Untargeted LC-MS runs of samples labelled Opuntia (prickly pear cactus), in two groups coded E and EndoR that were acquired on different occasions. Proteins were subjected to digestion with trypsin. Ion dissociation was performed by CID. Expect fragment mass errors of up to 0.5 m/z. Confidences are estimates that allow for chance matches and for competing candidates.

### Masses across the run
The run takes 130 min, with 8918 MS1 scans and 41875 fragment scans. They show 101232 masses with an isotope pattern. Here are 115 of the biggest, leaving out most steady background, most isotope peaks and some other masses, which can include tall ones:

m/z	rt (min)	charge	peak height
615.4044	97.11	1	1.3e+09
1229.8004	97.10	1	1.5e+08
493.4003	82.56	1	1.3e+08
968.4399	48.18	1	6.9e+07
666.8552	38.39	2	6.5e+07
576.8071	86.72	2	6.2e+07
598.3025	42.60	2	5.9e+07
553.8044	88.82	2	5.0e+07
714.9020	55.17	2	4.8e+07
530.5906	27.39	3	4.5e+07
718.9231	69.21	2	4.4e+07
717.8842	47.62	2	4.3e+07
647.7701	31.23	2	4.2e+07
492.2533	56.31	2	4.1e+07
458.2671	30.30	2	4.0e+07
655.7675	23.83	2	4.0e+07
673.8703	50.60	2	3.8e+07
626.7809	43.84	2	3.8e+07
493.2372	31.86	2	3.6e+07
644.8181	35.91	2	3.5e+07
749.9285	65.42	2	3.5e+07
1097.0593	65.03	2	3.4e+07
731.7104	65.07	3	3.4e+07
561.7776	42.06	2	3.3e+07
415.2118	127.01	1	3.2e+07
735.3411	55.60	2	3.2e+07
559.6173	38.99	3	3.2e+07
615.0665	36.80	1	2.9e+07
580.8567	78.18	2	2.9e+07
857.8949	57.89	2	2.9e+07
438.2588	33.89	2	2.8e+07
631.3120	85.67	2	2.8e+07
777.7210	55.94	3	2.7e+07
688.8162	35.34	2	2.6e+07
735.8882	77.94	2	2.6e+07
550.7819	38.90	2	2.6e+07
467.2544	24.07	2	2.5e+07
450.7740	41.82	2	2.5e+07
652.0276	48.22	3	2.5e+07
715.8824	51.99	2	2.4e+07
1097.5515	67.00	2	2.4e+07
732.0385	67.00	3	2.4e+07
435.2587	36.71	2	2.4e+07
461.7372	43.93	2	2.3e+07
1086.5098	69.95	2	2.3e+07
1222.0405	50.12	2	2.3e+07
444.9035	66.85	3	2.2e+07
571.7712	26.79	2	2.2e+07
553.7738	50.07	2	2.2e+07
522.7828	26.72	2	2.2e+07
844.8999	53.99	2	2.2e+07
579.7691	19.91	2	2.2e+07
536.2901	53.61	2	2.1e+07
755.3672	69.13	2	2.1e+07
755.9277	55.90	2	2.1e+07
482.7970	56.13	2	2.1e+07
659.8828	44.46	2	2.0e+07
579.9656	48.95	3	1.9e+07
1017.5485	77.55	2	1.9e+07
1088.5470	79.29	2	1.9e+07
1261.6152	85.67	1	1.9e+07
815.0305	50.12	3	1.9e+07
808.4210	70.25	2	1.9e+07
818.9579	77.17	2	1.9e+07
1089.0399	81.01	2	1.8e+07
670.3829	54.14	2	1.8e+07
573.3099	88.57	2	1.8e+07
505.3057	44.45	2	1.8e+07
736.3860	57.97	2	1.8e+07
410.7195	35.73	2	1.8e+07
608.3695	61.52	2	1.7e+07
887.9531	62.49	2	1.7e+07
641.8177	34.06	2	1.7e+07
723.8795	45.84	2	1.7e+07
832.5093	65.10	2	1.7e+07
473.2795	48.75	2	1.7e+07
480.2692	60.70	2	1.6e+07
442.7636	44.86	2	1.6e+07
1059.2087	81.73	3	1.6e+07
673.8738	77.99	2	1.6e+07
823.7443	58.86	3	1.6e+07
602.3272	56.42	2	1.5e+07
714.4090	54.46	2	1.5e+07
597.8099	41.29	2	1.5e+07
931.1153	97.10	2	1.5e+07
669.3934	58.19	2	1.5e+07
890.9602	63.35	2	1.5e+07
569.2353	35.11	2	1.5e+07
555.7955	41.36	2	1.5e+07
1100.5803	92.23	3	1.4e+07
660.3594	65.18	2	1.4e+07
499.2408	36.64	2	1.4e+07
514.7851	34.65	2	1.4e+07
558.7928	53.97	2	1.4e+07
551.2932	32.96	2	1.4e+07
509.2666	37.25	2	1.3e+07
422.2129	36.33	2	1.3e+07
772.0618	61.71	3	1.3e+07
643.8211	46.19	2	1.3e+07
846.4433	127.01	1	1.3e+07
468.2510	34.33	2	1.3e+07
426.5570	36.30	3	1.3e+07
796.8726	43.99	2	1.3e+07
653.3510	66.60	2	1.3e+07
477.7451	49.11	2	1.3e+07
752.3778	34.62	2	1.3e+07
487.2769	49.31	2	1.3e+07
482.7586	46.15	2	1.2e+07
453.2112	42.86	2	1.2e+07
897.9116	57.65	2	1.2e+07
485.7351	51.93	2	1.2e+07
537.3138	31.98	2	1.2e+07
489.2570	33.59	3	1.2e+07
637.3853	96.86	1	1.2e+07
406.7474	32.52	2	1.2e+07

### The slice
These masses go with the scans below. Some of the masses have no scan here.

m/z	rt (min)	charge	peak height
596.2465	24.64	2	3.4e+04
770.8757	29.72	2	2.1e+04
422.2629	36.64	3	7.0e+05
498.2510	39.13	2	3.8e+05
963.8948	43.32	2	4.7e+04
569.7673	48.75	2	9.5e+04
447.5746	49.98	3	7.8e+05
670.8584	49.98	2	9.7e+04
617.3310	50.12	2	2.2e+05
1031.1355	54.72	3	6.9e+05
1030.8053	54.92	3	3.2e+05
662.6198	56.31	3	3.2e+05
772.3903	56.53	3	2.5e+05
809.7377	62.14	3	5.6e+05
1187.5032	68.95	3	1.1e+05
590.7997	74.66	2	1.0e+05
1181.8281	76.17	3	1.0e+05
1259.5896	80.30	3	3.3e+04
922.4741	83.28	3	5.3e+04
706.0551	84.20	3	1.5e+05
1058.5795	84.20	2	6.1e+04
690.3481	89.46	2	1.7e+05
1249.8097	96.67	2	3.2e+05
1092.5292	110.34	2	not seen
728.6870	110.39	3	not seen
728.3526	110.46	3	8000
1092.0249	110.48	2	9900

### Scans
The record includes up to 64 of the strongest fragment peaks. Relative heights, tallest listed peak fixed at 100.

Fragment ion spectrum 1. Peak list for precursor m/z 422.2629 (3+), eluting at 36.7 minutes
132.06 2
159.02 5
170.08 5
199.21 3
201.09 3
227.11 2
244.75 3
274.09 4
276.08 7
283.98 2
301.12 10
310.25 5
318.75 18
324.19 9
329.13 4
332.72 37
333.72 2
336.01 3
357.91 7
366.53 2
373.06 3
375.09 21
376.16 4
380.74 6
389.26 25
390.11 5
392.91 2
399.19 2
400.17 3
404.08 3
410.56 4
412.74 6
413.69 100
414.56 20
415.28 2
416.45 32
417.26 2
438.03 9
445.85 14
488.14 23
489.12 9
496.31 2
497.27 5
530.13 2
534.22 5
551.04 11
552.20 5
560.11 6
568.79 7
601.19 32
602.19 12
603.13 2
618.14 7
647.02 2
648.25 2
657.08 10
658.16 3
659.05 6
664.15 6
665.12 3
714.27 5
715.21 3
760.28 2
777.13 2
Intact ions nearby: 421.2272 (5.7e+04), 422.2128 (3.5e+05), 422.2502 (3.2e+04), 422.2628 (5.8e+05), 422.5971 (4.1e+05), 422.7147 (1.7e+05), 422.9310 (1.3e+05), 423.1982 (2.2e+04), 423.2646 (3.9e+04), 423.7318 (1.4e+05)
Proposed sequence: KGDHLILITVR
Reliability: 0.99
Other possibilities: none
Ions assigned: 274.09: y2 | 375.09: y3 | 488.14: y4 | 601.19: y5 | 714.27: y6 | 568.79: y10++ | 438.03: b4 | 551.04: b5 | 664.15: b6 | 332.72: b6++ | 389.26: b7++ | 445.85: b8++ | 301.12: y5++ or b3 | 416.45: prec-H2O+++ | 376.16: y3 13C | 489.12: y4 13C | 552.20: b5 13C | 602.19: y5 13C | 665.12: b6 13C | 715.21: y6 13C

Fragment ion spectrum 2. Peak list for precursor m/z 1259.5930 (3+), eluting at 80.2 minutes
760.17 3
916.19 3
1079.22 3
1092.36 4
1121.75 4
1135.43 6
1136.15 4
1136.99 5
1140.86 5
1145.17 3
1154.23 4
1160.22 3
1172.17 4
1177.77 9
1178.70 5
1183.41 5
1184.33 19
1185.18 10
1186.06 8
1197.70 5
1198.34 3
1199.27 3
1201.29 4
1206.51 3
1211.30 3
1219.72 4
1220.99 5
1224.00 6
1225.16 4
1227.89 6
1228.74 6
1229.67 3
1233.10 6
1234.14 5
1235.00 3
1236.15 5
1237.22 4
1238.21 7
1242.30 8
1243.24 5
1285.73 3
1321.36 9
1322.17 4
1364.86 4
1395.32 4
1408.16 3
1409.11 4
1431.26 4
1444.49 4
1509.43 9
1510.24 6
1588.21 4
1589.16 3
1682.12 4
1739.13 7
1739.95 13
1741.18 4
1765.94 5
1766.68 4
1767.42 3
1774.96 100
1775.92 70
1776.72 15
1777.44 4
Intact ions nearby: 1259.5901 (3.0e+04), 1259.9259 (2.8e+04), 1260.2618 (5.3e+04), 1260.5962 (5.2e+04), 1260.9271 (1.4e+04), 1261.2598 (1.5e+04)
Proposed sequence: DAPMFVVGVNEHEYKPDLDIVSNASC[Carbamidomethyl]TTNC[Carbamidomethyl]LAPL
Reliability: 0.90
Other possibilities: none
Ions assigned: 1431.26: y25++ | 1509.43: y27++ | 1079.22: b19++ | 1228.74: b22++ | 1285.73: b23++ | 1774.96: b32++ | 1177.77: b32-H2O+++ | 1321.36: b24++ or y12

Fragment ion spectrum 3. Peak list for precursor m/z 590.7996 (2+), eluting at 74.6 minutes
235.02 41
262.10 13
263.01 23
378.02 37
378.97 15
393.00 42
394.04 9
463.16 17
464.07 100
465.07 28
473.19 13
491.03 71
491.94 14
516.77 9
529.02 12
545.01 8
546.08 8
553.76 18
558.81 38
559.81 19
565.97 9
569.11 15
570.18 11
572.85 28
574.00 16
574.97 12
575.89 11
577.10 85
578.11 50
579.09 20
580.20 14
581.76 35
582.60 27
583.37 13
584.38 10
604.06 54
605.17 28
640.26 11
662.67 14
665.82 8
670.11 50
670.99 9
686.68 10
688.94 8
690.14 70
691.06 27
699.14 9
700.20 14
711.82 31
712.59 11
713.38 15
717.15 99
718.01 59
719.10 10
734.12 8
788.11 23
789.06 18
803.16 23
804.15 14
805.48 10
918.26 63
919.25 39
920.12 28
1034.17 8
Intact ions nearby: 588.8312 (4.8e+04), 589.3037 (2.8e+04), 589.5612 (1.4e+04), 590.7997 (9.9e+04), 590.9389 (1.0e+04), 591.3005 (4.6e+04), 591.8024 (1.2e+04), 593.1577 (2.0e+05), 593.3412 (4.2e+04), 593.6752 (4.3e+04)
Proposed sequence: DFDLILAMDK
Reliability: 0.99
Other possibilities: none
Ions assigned: 393.00: y3 | 464.07: y4 | 577.10: y5 | 690.14: y6 | 803.16: y7 | 918.26: y8 | 263.01: b2 | 378.02: b3 | 491.03: b4 | 604.06: b5 | 717.15: b6 | 788.11: b7 | 1034.17: b9 | 699.14: b6-H2O | 235.02: a2 | 581.76: prec-H2O++ | 394.04: y3 13C | 465.07: y4 13C | 491.94: b4 13C | 605.17: b5 13C | 691.06: y6 13C | 718.01: b6 13C | 804.15: y7 13C

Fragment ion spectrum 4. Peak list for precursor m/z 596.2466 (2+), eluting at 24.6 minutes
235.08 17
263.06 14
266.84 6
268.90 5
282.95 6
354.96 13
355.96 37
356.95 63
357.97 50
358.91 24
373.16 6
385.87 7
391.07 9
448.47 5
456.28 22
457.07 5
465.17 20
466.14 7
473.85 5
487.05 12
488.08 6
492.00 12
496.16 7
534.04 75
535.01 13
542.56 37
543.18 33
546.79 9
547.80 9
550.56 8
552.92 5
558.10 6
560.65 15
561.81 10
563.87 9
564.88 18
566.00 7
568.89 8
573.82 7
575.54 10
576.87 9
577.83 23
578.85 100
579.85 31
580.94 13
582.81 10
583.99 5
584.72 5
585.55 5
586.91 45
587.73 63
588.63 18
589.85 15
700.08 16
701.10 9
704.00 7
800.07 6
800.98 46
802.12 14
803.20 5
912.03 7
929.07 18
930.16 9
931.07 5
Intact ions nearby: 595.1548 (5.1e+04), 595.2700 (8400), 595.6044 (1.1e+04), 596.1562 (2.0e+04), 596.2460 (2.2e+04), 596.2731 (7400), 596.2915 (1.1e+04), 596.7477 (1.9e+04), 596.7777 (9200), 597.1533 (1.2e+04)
Proposed sequence: none found

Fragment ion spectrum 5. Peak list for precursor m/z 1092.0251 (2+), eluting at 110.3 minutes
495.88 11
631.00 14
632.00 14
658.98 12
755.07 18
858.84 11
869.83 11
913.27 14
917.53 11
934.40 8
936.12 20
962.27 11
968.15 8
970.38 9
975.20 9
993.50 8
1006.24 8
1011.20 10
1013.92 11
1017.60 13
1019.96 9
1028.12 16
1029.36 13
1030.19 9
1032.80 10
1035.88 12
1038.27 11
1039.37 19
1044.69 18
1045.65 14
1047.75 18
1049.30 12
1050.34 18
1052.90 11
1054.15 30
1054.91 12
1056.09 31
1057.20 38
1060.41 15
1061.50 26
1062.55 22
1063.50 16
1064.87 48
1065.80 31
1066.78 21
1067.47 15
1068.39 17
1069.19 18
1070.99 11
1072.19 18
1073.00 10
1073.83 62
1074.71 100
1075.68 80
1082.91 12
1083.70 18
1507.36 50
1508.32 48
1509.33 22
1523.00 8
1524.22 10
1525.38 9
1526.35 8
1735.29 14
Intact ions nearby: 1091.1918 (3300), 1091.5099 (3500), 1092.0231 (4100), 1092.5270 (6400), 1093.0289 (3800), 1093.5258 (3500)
Proposed sequence: QDDGPYPTELMDFLIAMVK
Reliability: 0.90
Other possibilities: none
Ions assigned: 936.12: y8 | 1067.47: y9 | 1507.36: y13 | 970.38: y17++ | 1049.30: y9-H2O | 495.88: b5-NH3 | 658.98: b6-NH3 | 755.07: b7-H2O | 1082.91: prec-H2O++ | 1508.32: y13 13C

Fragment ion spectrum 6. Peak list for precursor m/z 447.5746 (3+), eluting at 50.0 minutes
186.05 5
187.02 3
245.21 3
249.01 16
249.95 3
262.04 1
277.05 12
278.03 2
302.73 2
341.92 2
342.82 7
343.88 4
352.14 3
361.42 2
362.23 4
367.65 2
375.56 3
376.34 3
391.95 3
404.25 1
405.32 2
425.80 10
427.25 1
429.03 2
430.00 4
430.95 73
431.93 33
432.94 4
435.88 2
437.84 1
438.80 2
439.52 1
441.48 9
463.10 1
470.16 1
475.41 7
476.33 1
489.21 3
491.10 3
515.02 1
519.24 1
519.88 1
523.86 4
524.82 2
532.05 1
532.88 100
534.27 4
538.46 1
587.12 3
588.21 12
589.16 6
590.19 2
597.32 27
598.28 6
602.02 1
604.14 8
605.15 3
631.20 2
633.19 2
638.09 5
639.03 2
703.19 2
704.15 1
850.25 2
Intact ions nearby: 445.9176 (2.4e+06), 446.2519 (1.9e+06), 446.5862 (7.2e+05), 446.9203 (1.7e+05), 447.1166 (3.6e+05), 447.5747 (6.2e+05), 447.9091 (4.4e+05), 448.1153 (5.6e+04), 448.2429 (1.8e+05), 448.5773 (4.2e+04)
Proposed sequence: FEDVFVDTLKK
Reliability: 0.99
Other possibilities: none
Ions assigned: 489.21: y4 | 604.14: y5 | 302.73: y5++ | 703.19: y6 | 352.14: y6++ | 850.25: y7 | 425.80: y7++ | 475.41: y8++ | 532.88: y9++ | 597.32: y10++ | 277.05: b2 | 391.95: b3 | 491.10: b4 | 638.09: b5 | 588.21: y10-H2O++ | 249.01: a2 | 441.48: prec-H2O+++ | 605.15: y5 13C | 639.03: b5 13C | 704.15: y6 13C

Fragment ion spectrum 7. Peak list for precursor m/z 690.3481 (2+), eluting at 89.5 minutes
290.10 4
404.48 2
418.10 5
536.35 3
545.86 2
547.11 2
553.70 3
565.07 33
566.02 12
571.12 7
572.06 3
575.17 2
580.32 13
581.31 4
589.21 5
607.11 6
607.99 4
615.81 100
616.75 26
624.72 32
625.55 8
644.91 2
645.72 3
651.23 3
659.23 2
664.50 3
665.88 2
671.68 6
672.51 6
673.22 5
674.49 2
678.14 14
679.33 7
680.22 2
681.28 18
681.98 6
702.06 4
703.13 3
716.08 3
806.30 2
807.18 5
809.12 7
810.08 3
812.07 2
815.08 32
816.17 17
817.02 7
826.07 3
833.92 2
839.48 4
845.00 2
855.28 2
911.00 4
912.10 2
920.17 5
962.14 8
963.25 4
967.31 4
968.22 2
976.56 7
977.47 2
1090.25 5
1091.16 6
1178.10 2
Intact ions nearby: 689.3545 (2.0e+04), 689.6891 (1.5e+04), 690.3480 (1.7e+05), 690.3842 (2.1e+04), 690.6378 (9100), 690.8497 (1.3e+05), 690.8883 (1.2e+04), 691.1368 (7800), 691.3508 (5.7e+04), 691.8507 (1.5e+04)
Proposed sequence: QELAEMIFQSAL
Reliability: 0.90
Other possibilities: none
Ions assigned: 290.10: y3 | 418.10: y4 | 565.07: y5 | 678.14: y6 | 809.12: y7 | 571.12: b5 | 702.06: b6 | 815.08: b7 | 962.14: b8 | 1090.25: b9 | 547.11: y5-H2O | 920.17: y8-H2O | 681.28: prec-H2O++ | 566.02: y5 13C | 572.06: b5 13C | 679.33: y6 13C | 810.08: y7 13C | 816.17: b7 13C | 963.25: b8 13C

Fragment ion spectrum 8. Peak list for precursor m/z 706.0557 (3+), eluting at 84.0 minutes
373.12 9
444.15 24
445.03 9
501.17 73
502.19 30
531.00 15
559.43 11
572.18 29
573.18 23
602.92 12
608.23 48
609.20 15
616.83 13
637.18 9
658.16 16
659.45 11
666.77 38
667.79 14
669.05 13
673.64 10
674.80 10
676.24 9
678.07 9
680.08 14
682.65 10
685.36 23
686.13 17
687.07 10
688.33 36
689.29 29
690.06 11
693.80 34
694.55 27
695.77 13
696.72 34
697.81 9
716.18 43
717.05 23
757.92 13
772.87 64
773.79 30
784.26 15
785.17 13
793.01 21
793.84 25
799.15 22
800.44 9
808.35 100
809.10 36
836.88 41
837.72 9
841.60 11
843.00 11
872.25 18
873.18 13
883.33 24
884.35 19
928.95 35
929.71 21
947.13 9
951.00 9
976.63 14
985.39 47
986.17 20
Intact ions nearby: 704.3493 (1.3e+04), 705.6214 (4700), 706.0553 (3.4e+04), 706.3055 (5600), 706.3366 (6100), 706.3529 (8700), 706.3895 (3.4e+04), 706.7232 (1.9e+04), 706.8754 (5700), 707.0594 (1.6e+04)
Proposed sequence: SQDTVAGDGTTTVVVLAGALLK
Reliability: 0.99
Other possibilities: none
Ions assigned: 373.12: y3 | 444.15: y4 | 501.17: y5 | 572.18: y6 | 685.36: y7 | 757.92: y16++ | 843.00: y18++ | 951.00: y20++ | 531.00: b5 | 666.77: b14++ | 716.18: b15++ | 772.87: b16++ | 808.35: b17++ | 836.88: b18++ | 872.25: b19++ | 928.95: b20++ | 985.39: b21++ | 608.23: b13-H2O++ | 445.03: y4 13C | 502.19: y5 13C

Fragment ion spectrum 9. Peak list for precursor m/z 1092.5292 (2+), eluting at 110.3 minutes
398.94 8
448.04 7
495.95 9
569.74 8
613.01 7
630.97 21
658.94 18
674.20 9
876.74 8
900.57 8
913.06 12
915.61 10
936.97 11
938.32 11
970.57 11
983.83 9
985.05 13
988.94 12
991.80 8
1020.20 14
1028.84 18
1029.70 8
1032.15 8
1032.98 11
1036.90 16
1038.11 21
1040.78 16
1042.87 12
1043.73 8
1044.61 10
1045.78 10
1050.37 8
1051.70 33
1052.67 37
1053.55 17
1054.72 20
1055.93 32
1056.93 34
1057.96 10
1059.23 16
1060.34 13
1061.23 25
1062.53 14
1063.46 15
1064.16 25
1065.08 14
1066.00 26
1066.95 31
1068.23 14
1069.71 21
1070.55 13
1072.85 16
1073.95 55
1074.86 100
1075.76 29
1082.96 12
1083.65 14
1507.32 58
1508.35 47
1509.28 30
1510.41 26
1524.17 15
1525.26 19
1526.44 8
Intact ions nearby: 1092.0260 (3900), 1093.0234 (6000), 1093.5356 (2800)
Proposed sequence: QDDGPYPTELMDFLIAMVK as its M+1 isotope
Reliability: 0.25
Other possibilities: anything else 0.75
Ions assigned: 448.04: y4 | 674.20: y6 | 913.06: y16++ | 970.57: y17++ | 1050.37: y9-NH3 | 398.94: b4-NH3 | 1082.96: prec-H2O++

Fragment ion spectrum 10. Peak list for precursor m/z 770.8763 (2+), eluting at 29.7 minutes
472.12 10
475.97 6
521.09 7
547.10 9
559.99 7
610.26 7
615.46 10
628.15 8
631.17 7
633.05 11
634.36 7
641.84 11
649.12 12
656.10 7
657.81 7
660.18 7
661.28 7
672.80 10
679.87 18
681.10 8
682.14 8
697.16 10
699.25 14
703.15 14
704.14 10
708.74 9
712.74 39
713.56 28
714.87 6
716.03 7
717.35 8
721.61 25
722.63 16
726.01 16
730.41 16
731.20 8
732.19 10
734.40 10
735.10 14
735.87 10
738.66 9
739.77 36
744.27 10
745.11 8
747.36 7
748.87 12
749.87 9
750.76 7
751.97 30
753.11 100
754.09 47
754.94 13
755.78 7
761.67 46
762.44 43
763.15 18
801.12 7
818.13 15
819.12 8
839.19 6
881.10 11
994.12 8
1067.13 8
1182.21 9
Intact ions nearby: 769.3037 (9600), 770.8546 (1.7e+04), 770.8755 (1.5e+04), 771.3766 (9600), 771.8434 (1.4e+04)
Proposed sequence: YIQAALNSANNSM[Oxidation]K
Reliability: 0.90
Other possibilities: none
Ions assigned: 633.05: y12++ | 547.10: b5 | 660.18: b6 | 761.67: prec-H2O++

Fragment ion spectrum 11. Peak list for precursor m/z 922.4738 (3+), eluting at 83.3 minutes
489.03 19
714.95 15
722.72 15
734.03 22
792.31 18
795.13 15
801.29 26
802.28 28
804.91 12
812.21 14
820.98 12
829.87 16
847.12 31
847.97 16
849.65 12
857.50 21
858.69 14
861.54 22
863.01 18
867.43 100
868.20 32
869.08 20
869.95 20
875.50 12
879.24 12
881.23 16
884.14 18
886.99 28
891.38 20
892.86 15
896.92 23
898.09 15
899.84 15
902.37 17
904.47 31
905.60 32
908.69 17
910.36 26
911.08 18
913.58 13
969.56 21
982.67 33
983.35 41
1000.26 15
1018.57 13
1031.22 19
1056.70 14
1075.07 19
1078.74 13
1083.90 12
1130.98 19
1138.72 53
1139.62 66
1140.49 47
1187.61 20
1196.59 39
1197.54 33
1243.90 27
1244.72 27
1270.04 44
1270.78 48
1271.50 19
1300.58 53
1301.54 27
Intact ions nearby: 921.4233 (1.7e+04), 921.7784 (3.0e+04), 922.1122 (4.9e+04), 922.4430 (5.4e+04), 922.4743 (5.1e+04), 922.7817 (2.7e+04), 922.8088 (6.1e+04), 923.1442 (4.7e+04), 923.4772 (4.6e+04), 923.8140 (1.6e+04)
Proposed sequence: LLFDPEQNDEHIGILDDPSKPIIF
Reliability: 0.99
Other possibilities: none
Ions assigned: 801.29: y7 | 1196.59: y21++ | 1270.04: y22++ | 983.35: b17++ | 1075.07: b19++ | 1300.58: b23++ | 847.12: y22+++ or y15++ | 1187.61: b21++ or y21-H2O++

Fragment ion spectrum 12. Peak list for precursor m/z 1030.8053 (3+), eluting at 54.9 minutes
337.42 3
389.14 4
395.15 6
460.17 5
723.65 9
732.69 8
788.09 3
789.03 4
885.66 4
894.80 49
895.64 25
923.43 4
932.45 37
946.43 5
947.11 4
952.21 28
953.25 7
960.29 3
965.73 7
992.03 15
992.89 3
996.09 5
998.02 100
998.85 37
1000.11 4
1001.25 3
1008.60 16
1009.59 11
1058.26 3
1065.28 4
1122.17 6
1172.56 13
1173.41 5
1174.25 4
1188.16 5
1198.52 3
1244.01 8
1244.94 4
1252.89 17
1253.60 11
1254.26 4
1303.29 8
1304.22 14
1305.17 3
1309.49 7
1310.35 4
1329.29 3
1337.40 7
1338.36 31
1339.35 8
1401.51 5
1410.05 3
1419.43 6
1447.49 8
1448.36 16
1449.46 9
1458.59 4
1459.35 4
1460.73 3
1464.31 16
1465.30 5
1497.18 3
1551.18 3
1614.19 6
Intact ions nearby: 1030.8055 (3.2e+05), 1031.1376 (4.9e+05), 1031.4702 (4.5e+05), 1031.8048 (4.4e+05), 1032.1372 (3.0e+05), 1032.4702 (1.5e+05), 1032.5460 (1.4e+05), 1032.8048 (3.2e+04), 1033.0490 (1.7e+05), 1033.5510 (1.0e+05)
Proposed sequence: VPGYGLC[Carbamidomethyl]TNIINGGVEC[Carbamidomethyl]GGNGPDDRVEDR
Reliability: 0.99
Other possibilities: none
Ions assigned: 395.15: y6++ | 1172.56: y10 | 723.65: y13++ | 894.80: y17++ | 952.21: y18++ | 1008.60: y19++ | 1065.28: y20++ | 1122.17: y21++ | 1252.89: y23++ | 1419.43: y26++ | 1447.49: y27++ | 998.02: y28+++ | 1458.59: b28++ | 992.03: y28-H2O+++ | 1244.01: y23-NH3++ or y23-H2O++ | 1173.41: y10 13C

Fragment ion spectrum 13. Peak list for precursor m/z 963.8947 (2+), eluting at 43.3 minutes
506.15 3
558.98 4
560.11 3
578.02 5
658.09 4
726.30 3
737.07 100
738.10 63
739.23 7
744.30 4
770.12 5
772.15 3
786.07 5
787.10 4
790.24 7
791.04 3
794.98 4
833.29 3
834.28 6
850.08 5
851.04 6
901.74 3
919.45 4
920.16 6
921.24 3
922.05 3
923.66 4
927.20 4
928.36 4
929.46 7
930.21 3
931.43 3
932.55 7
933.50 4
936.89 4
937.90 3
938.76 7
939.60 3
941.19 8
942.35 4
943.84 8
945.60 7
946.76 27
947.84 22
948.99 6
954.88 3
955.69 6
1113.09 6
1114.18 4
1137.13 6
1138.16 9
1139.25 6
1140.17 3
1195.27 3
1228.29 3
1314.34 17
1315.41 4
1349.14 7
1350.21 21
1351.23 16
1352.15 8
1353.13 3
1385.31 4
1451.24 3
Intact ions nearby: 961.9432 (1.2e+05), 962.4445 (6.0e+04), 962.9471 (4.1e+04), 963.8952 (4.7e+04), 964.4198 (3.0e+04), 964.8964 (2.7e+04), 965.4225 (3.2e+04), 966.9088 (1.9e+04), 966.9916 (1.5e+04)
Proposed sequence: TC[Carbamidomethyl]SQTPDPNMC[Carbamidomethyl]ESMLR
Reliability: 0.90
Other possibilities: none
Ions assigned: 506.15: y4 | 794.98: y6 | 1137.13: y9 | 578.02: b5 | 658.09: b6-NH3 | 772.15: b7-H2O

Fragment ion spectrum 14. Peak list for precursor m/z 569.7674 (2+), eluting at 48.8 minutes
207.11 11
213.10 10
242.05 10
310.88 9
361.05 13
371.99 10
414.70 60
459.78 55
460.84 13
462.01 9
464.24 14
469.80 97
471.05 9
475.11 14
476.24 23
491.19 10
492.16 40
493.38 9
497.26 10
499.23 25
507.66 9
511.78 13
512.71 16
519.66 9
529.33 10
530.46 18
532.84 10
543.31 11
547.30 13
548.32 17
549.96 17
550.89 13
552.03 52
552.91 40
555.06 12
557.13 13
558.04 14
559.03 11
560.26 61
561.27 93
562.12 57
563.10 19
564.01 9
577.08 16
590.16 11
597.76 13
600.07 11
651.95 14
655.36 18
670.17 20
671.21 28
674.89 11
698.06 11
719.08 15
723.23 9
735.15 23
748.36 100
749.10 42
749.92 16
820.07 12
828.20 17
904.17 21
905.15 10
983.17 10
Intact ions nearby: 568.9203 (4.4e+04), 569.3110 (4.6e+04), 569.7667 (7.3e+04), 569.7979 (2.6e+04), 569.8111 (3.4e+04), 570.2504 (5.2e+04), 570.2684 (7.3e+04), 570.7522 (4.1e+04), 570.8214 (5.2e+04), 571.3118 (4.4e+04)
Proposed sequence: SFDNLSNWR
Reliability: 0.98
Other possibilities: none
Ions assigned: 361.05: y2 | 475.11: y3 | 562.12: y4 | 904.17: y7 | 577.08: b5 | 207.11: a2 | 563.10: y4 13C | 905.15: y7 13C

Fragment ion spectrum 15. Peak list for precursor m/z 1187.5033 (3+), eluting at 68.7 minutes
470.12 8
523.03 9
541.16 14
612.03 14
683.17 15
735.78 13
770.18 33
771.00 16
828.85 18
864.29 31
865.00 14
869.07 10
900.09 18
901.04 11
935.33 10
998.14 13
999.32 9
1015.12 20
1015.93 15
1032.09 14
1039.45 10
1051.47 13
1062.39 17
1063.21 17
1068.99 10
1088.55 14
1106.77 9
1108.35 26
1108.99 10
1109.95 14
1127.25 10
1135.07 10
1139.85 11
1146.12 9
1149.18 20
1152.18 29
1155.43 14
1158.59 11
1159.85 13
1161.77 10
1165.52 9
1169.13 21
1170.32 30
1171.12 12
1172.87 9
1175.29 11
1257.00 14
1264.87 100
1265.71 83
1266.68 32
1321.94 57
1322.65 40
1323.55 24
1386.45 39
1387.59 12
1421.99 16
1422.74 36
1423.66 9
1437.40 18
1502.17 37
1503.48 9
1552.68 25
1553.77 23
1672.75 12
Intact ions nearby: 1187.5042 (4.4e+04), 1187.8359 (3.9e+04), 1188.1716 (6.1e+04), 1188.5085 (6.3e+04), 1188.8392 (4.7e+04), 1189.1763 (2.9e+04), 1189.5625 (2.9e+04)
Proposed sequence: QAQETC[Carbamidomethyl]AENPESGEC[Carbamidomethyl]AAAWDEVEEVSAAASHAR
Reliability: 0.99
Other possibilities: none
Ions assigned: 470.12: y4 | 683.17: y7 | 770.18: y8 | 828.85: y15++ | 864.29: y16++ | 900.09: y17++ | 935.33: y18++ | 1108.35: y21++ | 1152.18: y22++ | 1264.87: y24++ | 1321.94: y25++ | 1386.45: y26++ | 1421.99: y27++ | 1502.17: y28++ | 1552.68: y29++ | 541.16: y5 or b5-NH3 | 771.00: y8 13C

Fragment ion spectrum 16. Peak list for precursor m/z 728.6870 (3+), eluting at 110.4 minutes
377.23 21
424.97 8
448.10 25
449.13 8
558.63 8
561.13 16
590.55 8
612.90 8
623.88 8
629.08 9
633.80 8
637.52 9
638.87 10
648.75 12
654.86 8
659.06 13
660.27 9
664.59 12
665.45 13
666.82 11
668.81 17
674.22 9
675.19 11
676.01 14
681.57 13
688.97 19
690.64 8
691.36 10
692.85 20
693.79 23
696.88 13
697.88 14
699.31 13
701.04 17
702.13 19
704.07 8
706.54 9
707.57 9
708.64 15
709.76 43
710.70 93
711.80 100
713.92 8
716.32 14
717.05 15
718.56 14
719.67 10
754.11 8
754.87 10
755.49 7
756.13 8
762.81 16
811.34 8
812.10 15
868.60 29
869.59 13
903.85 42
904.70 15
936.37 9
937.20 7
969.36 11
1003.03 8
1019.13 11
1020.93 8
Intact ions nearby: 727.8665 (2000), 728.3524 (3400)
Proposed sequence: QDDGPYPTELMDFLIAMVK as its M+1 isotope
Reliability: 0.90
Other possibilities: none
Ions assigned: 377.23: y3 | 448.10: y4 | 561.13: y5 | 674.22: y6 | 936.37: y8 | 590.55: y10++ | 754.11: y13++ | 676.01: b6 | 558.63: b10++ | 681.57: b12++ | 755.49: b13++ | 868.60: b15++ | 903.85: b16++ | 969.36: b17++ | 659.06: b6-NH3 | 756.13: b7-NH3 | 449.13: y4 13C

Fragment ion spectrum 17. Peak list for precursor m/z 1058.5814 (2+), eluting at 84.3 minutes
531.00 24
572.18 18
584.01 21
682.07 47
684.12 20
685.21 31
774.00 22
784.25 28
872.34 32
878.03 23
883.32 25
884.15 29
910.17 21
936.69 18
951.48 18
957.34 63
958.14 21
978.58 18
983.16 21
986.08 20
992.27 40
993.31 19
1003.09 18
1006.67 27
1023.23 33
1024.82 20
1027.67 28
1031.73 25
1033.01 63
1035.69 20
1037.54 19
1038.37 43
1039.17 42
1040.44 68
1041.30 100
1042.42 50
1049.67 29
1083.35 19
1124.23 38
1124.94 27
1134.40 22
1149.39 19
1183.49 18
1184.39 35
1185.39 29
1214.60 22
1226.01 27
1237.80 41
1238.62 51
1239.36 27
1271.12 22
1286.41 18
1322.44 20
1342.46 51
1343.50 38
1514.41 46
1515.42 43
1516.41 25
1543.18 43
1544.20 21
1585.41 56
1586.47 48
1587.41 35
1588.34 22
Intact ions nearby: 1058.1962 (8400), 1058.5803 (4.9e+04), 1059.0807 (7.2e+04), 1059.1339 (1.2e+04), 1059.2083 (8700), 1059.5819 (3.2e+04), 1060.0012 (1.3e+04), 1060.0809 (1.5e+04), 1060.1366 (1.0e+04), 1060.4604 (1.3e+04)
The same neutral mass as scan 8, at another charge and at about the same time. The peaks in common include that scan's b5, y6 and y7.
Proposed sequence: SQDTVAGDGTTTVVVLAGALLK
Reliability: 0.99
Other possibilities: none
Ions assigned: 572.18: y6 | 685.21: y7 | 784.25: y8 | 883.32: y9 | 1083.35: y11 | 1184.39: y12 | 1342.46: y14 | 1514.41: y16 | 531.00: b5 | 774.00: b8 | 1033.01: b11 | 584.01: b6-H2O | 1185.39: y12 13C | 1343.50: y14 13C | 1515.42: y16 13C

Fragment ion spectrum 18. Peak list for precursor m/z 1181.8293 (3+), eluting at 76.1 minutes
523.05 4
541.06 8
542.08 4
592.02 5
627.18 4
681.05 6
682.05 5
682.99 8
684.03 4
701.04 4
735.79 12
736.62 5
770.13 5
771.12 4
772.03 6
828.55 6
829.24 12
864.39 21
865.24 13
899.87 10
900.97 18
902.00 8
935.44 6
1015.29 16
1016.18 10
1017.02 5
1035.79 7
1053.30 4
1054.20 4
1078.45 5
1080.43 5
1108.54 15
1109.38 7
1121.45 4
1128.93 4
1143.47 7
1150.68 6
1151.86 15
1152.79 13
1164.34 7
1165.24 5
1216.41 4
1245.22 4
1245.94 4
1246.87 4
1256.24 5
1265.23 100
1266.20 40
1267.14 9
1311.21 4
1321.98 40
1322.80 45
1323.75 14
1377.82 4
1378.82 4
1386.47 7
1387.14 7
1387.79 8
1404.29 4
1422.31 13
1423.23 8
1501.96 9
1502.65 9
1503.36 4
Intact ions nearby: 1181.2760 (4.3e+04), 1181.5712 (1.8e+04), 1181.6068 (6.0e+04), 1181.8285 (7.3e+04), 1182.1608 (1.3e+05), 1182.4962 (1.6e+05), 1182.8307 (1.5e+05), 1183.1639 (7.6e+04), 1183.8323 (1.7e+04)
Compared with scan 15, the neutral mass is about 17.02 Da lighter. Shared peaks include that scan's y8, y21++, y22++, y24++, y25++ and y26++.
Proposed sequence: [Gln->pyro-Glu]-QAQETC[Carbamidomethyl]AENPESGEC[Carbamidomethyl]AAAWDEVEEVSAAASHAR
Reliability: 0.99
Other possibilities: none
Ions assigned: 770.13: y8 | 735.79: y14++ | 1108.54: y21++ | 1151.86: y22++ | 1216.41: y23++ | 1265.23: y24++ | 1321.98: y25++ | 1386.47: y26++ | 701.04: b6 | 772.03: b7 | 900.97: b8 | 541.06: y5 or b5 | 864.39: y16++ or b16-H2O++ | 899.87: y17++ or b17-H2O++ | 1015.29: y19++ or b9 | 1422.31: y27++ or b26-H2O++ | 1501.96: y28++ or b28++ | 902.00: b8 13C

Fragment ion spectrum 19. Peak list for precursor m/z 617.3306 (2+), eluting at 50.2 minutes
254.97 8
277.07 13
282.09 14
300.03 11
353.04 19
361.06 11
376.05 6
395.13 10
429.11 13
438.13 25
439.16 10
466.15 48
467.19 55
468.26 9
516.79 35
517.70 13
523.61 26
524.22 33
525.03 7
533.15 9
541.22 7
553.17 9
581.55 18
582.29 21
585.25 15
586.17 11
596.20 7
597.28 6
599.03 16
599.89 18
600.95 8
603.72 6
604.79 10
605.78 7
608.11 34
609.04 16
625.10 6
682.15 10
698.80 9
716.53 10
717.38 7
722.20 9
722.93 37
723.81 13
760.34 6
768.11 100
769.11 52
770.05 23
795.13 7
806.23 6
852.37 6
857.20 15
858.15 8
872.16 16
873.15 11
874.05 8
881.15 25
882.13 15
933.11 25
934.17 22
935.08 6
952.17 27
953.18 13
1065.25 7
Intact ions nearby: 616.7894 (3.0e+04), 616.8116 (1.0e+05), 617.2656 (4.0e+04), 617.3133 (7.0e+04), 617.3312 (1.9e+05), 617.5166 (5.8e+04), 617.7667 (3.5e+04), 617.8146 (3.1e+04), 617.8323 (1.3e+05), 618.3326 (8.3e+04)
Proposed sequence: APIALPM[Oxidation]ETFK
Reliability: 0.99
Other possibilities: none
Ions assigned: 395.13: y3 | 524.22: y4 | 768.11: y6 | 881.15: y7 | 952.17: y8 | 1065.25: y9 | 533.15: y9++ | 282.09: b3 | 353.04: b4 | 466.15: b5 | 608.11: prec-H2O++ | 525.03: y4 13C | 769.11: y6 13C | 882.13: y7 13C | 953.18: y8 13C

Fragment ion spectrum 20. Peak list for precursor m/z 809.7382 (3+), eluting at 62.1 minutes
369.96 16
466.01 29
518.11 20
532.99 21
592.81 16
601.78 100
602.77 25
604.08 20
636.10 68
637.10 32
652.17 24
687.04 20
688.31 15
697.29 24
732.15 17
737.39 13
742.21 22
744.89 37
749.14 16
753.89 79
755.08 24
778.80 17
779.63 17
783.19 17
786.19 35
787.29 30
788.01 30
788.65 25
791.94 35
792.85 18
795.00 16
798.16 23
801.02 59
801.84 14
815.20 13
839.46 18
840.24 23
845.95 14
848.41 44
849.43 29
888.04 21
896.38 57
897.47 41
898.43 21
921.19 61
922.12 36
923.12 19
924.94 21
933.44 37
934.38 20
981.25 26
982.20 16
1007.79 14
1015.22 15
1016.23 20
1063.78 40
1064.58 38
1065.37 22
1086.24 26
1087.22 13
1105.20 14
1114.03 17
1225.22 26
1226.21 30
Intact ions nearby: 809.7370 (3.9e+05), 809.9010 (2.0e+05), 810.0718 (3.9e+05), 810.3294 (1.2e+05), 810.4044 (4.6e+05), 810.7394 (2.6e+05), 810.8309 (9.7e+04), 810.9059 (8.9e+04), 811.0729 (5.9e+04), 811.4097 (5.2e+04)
Proposed sequence: no confident match

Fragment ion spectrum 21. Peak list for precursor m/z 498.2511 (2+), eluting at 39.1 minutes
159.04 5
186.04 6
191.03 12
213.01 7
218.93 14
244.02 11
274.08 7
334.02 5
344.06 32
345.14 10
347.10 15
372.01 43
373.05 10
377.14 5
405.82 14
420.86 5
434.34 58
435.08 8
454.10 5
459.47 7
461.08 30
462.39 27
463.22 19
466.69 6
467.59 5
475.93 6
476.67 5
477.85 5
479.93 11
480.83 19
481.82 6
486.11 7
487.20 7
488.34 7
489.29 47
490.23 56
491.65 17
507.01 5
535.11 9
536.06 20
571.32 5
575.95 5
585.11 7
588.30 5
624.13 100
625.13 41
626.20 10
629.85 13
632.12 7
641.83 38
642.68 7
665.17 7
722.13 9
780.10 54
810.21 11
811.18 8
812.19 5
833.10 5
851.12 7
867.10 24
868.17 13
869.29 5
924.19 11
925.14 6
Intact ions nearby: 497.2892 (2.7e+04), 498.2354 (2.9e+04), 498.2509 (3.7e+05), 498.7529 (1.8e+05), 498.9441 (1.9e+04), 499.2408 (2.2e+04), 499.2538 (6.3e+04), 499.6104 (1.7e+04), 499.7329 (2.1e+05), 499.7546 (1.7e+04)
Proposed sequence: AGGWYNSLK
Reliability: 0.99
Other possibilities: none
Ions assigned: 347.10: y3 | 461.08: y4 | 624.13: y5 | 810.21: y6 | 405.82: y6++ | 434.34: y7++ | 924.19: y8 | 186.04: b3 | 372.01: b4 | 535.11: b5 | 632.12: b6-NH3 | 489.29: prec-H2O++ | 159.04: imm W | 373.05: b4 13C | 625.13: y5 13C | 925.14: y8 13C

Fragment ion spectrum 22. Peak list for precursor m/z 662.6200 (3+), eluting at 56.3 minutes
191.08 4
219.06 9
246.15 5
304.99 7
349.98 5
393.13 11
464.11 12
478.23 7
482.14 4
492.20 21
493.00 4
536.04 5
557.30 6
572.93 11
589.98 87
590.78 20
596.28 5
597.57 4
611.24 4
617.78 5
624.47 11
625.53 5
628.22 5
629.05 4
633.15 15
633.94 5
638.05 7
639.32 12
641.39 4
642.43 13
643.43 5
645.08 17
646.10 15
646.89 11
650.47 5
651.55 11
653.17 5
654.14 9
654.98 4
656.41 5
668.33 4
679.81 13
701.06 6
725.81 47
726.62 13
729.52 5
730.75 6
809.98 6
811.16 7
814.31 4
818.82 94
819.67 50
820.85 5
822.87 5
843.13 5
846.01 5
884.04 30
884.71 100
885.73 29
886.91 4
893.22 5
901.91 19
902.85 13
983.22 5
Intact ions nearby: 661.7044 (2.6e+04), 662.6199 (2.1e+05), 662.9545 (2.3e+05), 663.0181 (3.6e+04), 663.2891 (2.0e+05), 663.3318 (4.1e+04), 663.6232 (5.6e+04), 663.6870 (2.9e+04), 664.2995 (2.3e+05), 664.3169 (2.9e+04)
Proposed sequence: AFMWDSGSTVGEFDGHSR
Reliability: 0.90
Other possibilities: none
Ions assigned: 596.28: y11++ | 668.33: y13++ | 725.81: y14++ | 818.82: y15++ | 884.71: y16++ | 589.98: y16+++ | 639.32: y17+++ | 219.06: b2 | 492.20: b9++ | 191.08: a2 | 633.15: b5-H2O or y17-H2O+++

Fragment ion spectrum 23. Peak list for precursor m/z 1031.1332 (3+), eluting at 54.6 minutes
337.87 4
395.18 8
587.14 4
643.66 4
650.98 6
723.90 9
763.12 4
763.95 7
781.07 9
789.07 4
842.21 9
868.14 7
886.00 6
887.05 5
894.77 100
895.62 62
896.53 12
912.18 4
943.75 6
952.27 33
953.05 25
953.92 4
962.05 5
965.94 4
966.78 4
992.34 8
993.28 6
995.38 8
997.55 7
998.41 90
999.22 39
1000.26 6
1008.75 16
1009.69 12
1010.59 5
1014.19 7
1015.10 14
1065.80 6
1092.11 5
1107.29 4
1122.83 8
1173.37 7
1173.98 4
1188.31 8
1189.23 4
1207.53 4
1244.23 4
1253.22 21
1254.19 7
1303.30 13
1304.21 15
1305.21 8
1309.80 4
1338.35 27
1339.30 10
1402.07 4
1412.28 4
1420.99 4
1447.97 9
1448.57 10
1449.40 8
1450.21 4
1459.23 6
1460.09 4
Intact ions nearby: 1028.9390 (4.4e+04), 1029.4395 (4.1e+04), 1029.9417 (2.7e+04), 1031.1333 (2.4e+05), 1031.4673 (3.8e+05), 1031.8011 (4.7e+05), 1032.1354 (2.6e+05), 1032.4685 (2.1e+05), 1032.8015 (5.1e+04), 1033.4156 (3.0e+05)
Compared with scan 12, this peptide measures about 0.98 Da heavier. The peaks in common include scan 12's y6++, y13++, y17++, y18++, y23++ and y28+++.
Proposed sequence: VPGYGLC[Carbamidomethyl]TNIIN[Deamidated]GGVEC[Carbamidomethyl]GGNGPDDRVEDR
Reliability: 0.95
Other possibilities: none
Ions assigned: 337.87: y5++ | 395.18: y6++ | 723.90: y13++ | 894.77: y17++ | 952.27: y18++ | 1253.22: y23++ | 1309.80: y24++ | 1338.35: y25++ | 1448.57: y27++ | 998.41: y28+++ | 1459.23: b28++ | 992.34: y28-H2O+++ | 1008.75: b20-H2O++ or y19++

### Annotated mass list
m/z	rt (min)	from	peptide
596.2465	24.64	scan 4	unknown
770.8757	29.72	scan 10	YIQAALNSANNSM[Oxidation]K
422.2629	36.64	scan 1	KGDHLILITVR
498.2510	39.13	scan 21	AGGWYNSLK
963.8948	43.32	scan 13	TC[Carbamidomethyl]SQTPDPNMC[Carbamidomethyl]ESMLR
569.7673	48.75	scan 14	SFDNLSNWR
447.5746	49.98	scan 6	FEDVFVDTLKK
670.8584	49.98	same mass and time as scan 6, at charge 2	FEDVFVDTLKK
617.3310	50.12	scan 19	APIALPM[Oxidation]ETFK
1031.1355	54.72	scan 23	VPGYGLC[Carbamidomethyl]TNIIN[Deamidated]GGVEC[Carbamidomethyl]GGNGPDDRVEDR
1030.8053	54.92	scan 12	VPGYGLC[Carbamidomethyl]TNIINGGVEC[Carbamidomethyl]GGNGPDDRVEDR
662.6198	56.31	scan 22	AFMWDSGSTVGEFDGHSR
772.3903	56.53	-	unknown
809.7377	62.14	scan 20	unknown
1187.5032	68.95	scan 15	QAQETC[Carbamidomethyl]AENPESGEC[Carbamidomethyl]AAAWDEVEEVSAAASHAR
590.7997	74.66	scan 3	DFDLILAMDK
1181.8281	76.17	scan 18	[Gln->pyro-Glu]-QAQETC[Carbamidomethyl]AENPESGEC[Carbamidomethyl]AAAWDEVEEVSAAASHAR
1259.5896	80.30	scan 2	DAPMFVVGVNEHEYKPDLDIVSNASC[Carbamidomethyl]TTNC[Carbamidomethyl]LAPL
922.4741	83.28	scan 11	LLFDPEQNDEHIGILDDPSKPIIF
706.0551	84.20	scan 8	SQDTVAGDGTTTVVVLAGALLK
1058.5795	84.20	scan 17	SQDTVAGDGTTTVVVLAGALLK
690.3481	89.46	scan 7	QELAEMIFQSAL
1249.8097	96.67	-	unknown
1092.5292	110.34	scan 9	QDDGPYPTELMDFLIAMVK as its M+1 isotope (only a guess)
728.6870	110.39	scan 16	QDDGPYPTELMDFLIAMVK as its M+1 isotope
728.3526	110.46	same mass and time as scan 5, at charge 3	QDDGPYPTELMDFLIAMVK
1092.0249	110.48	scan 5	QDDGPYPTELMDFLIAMVK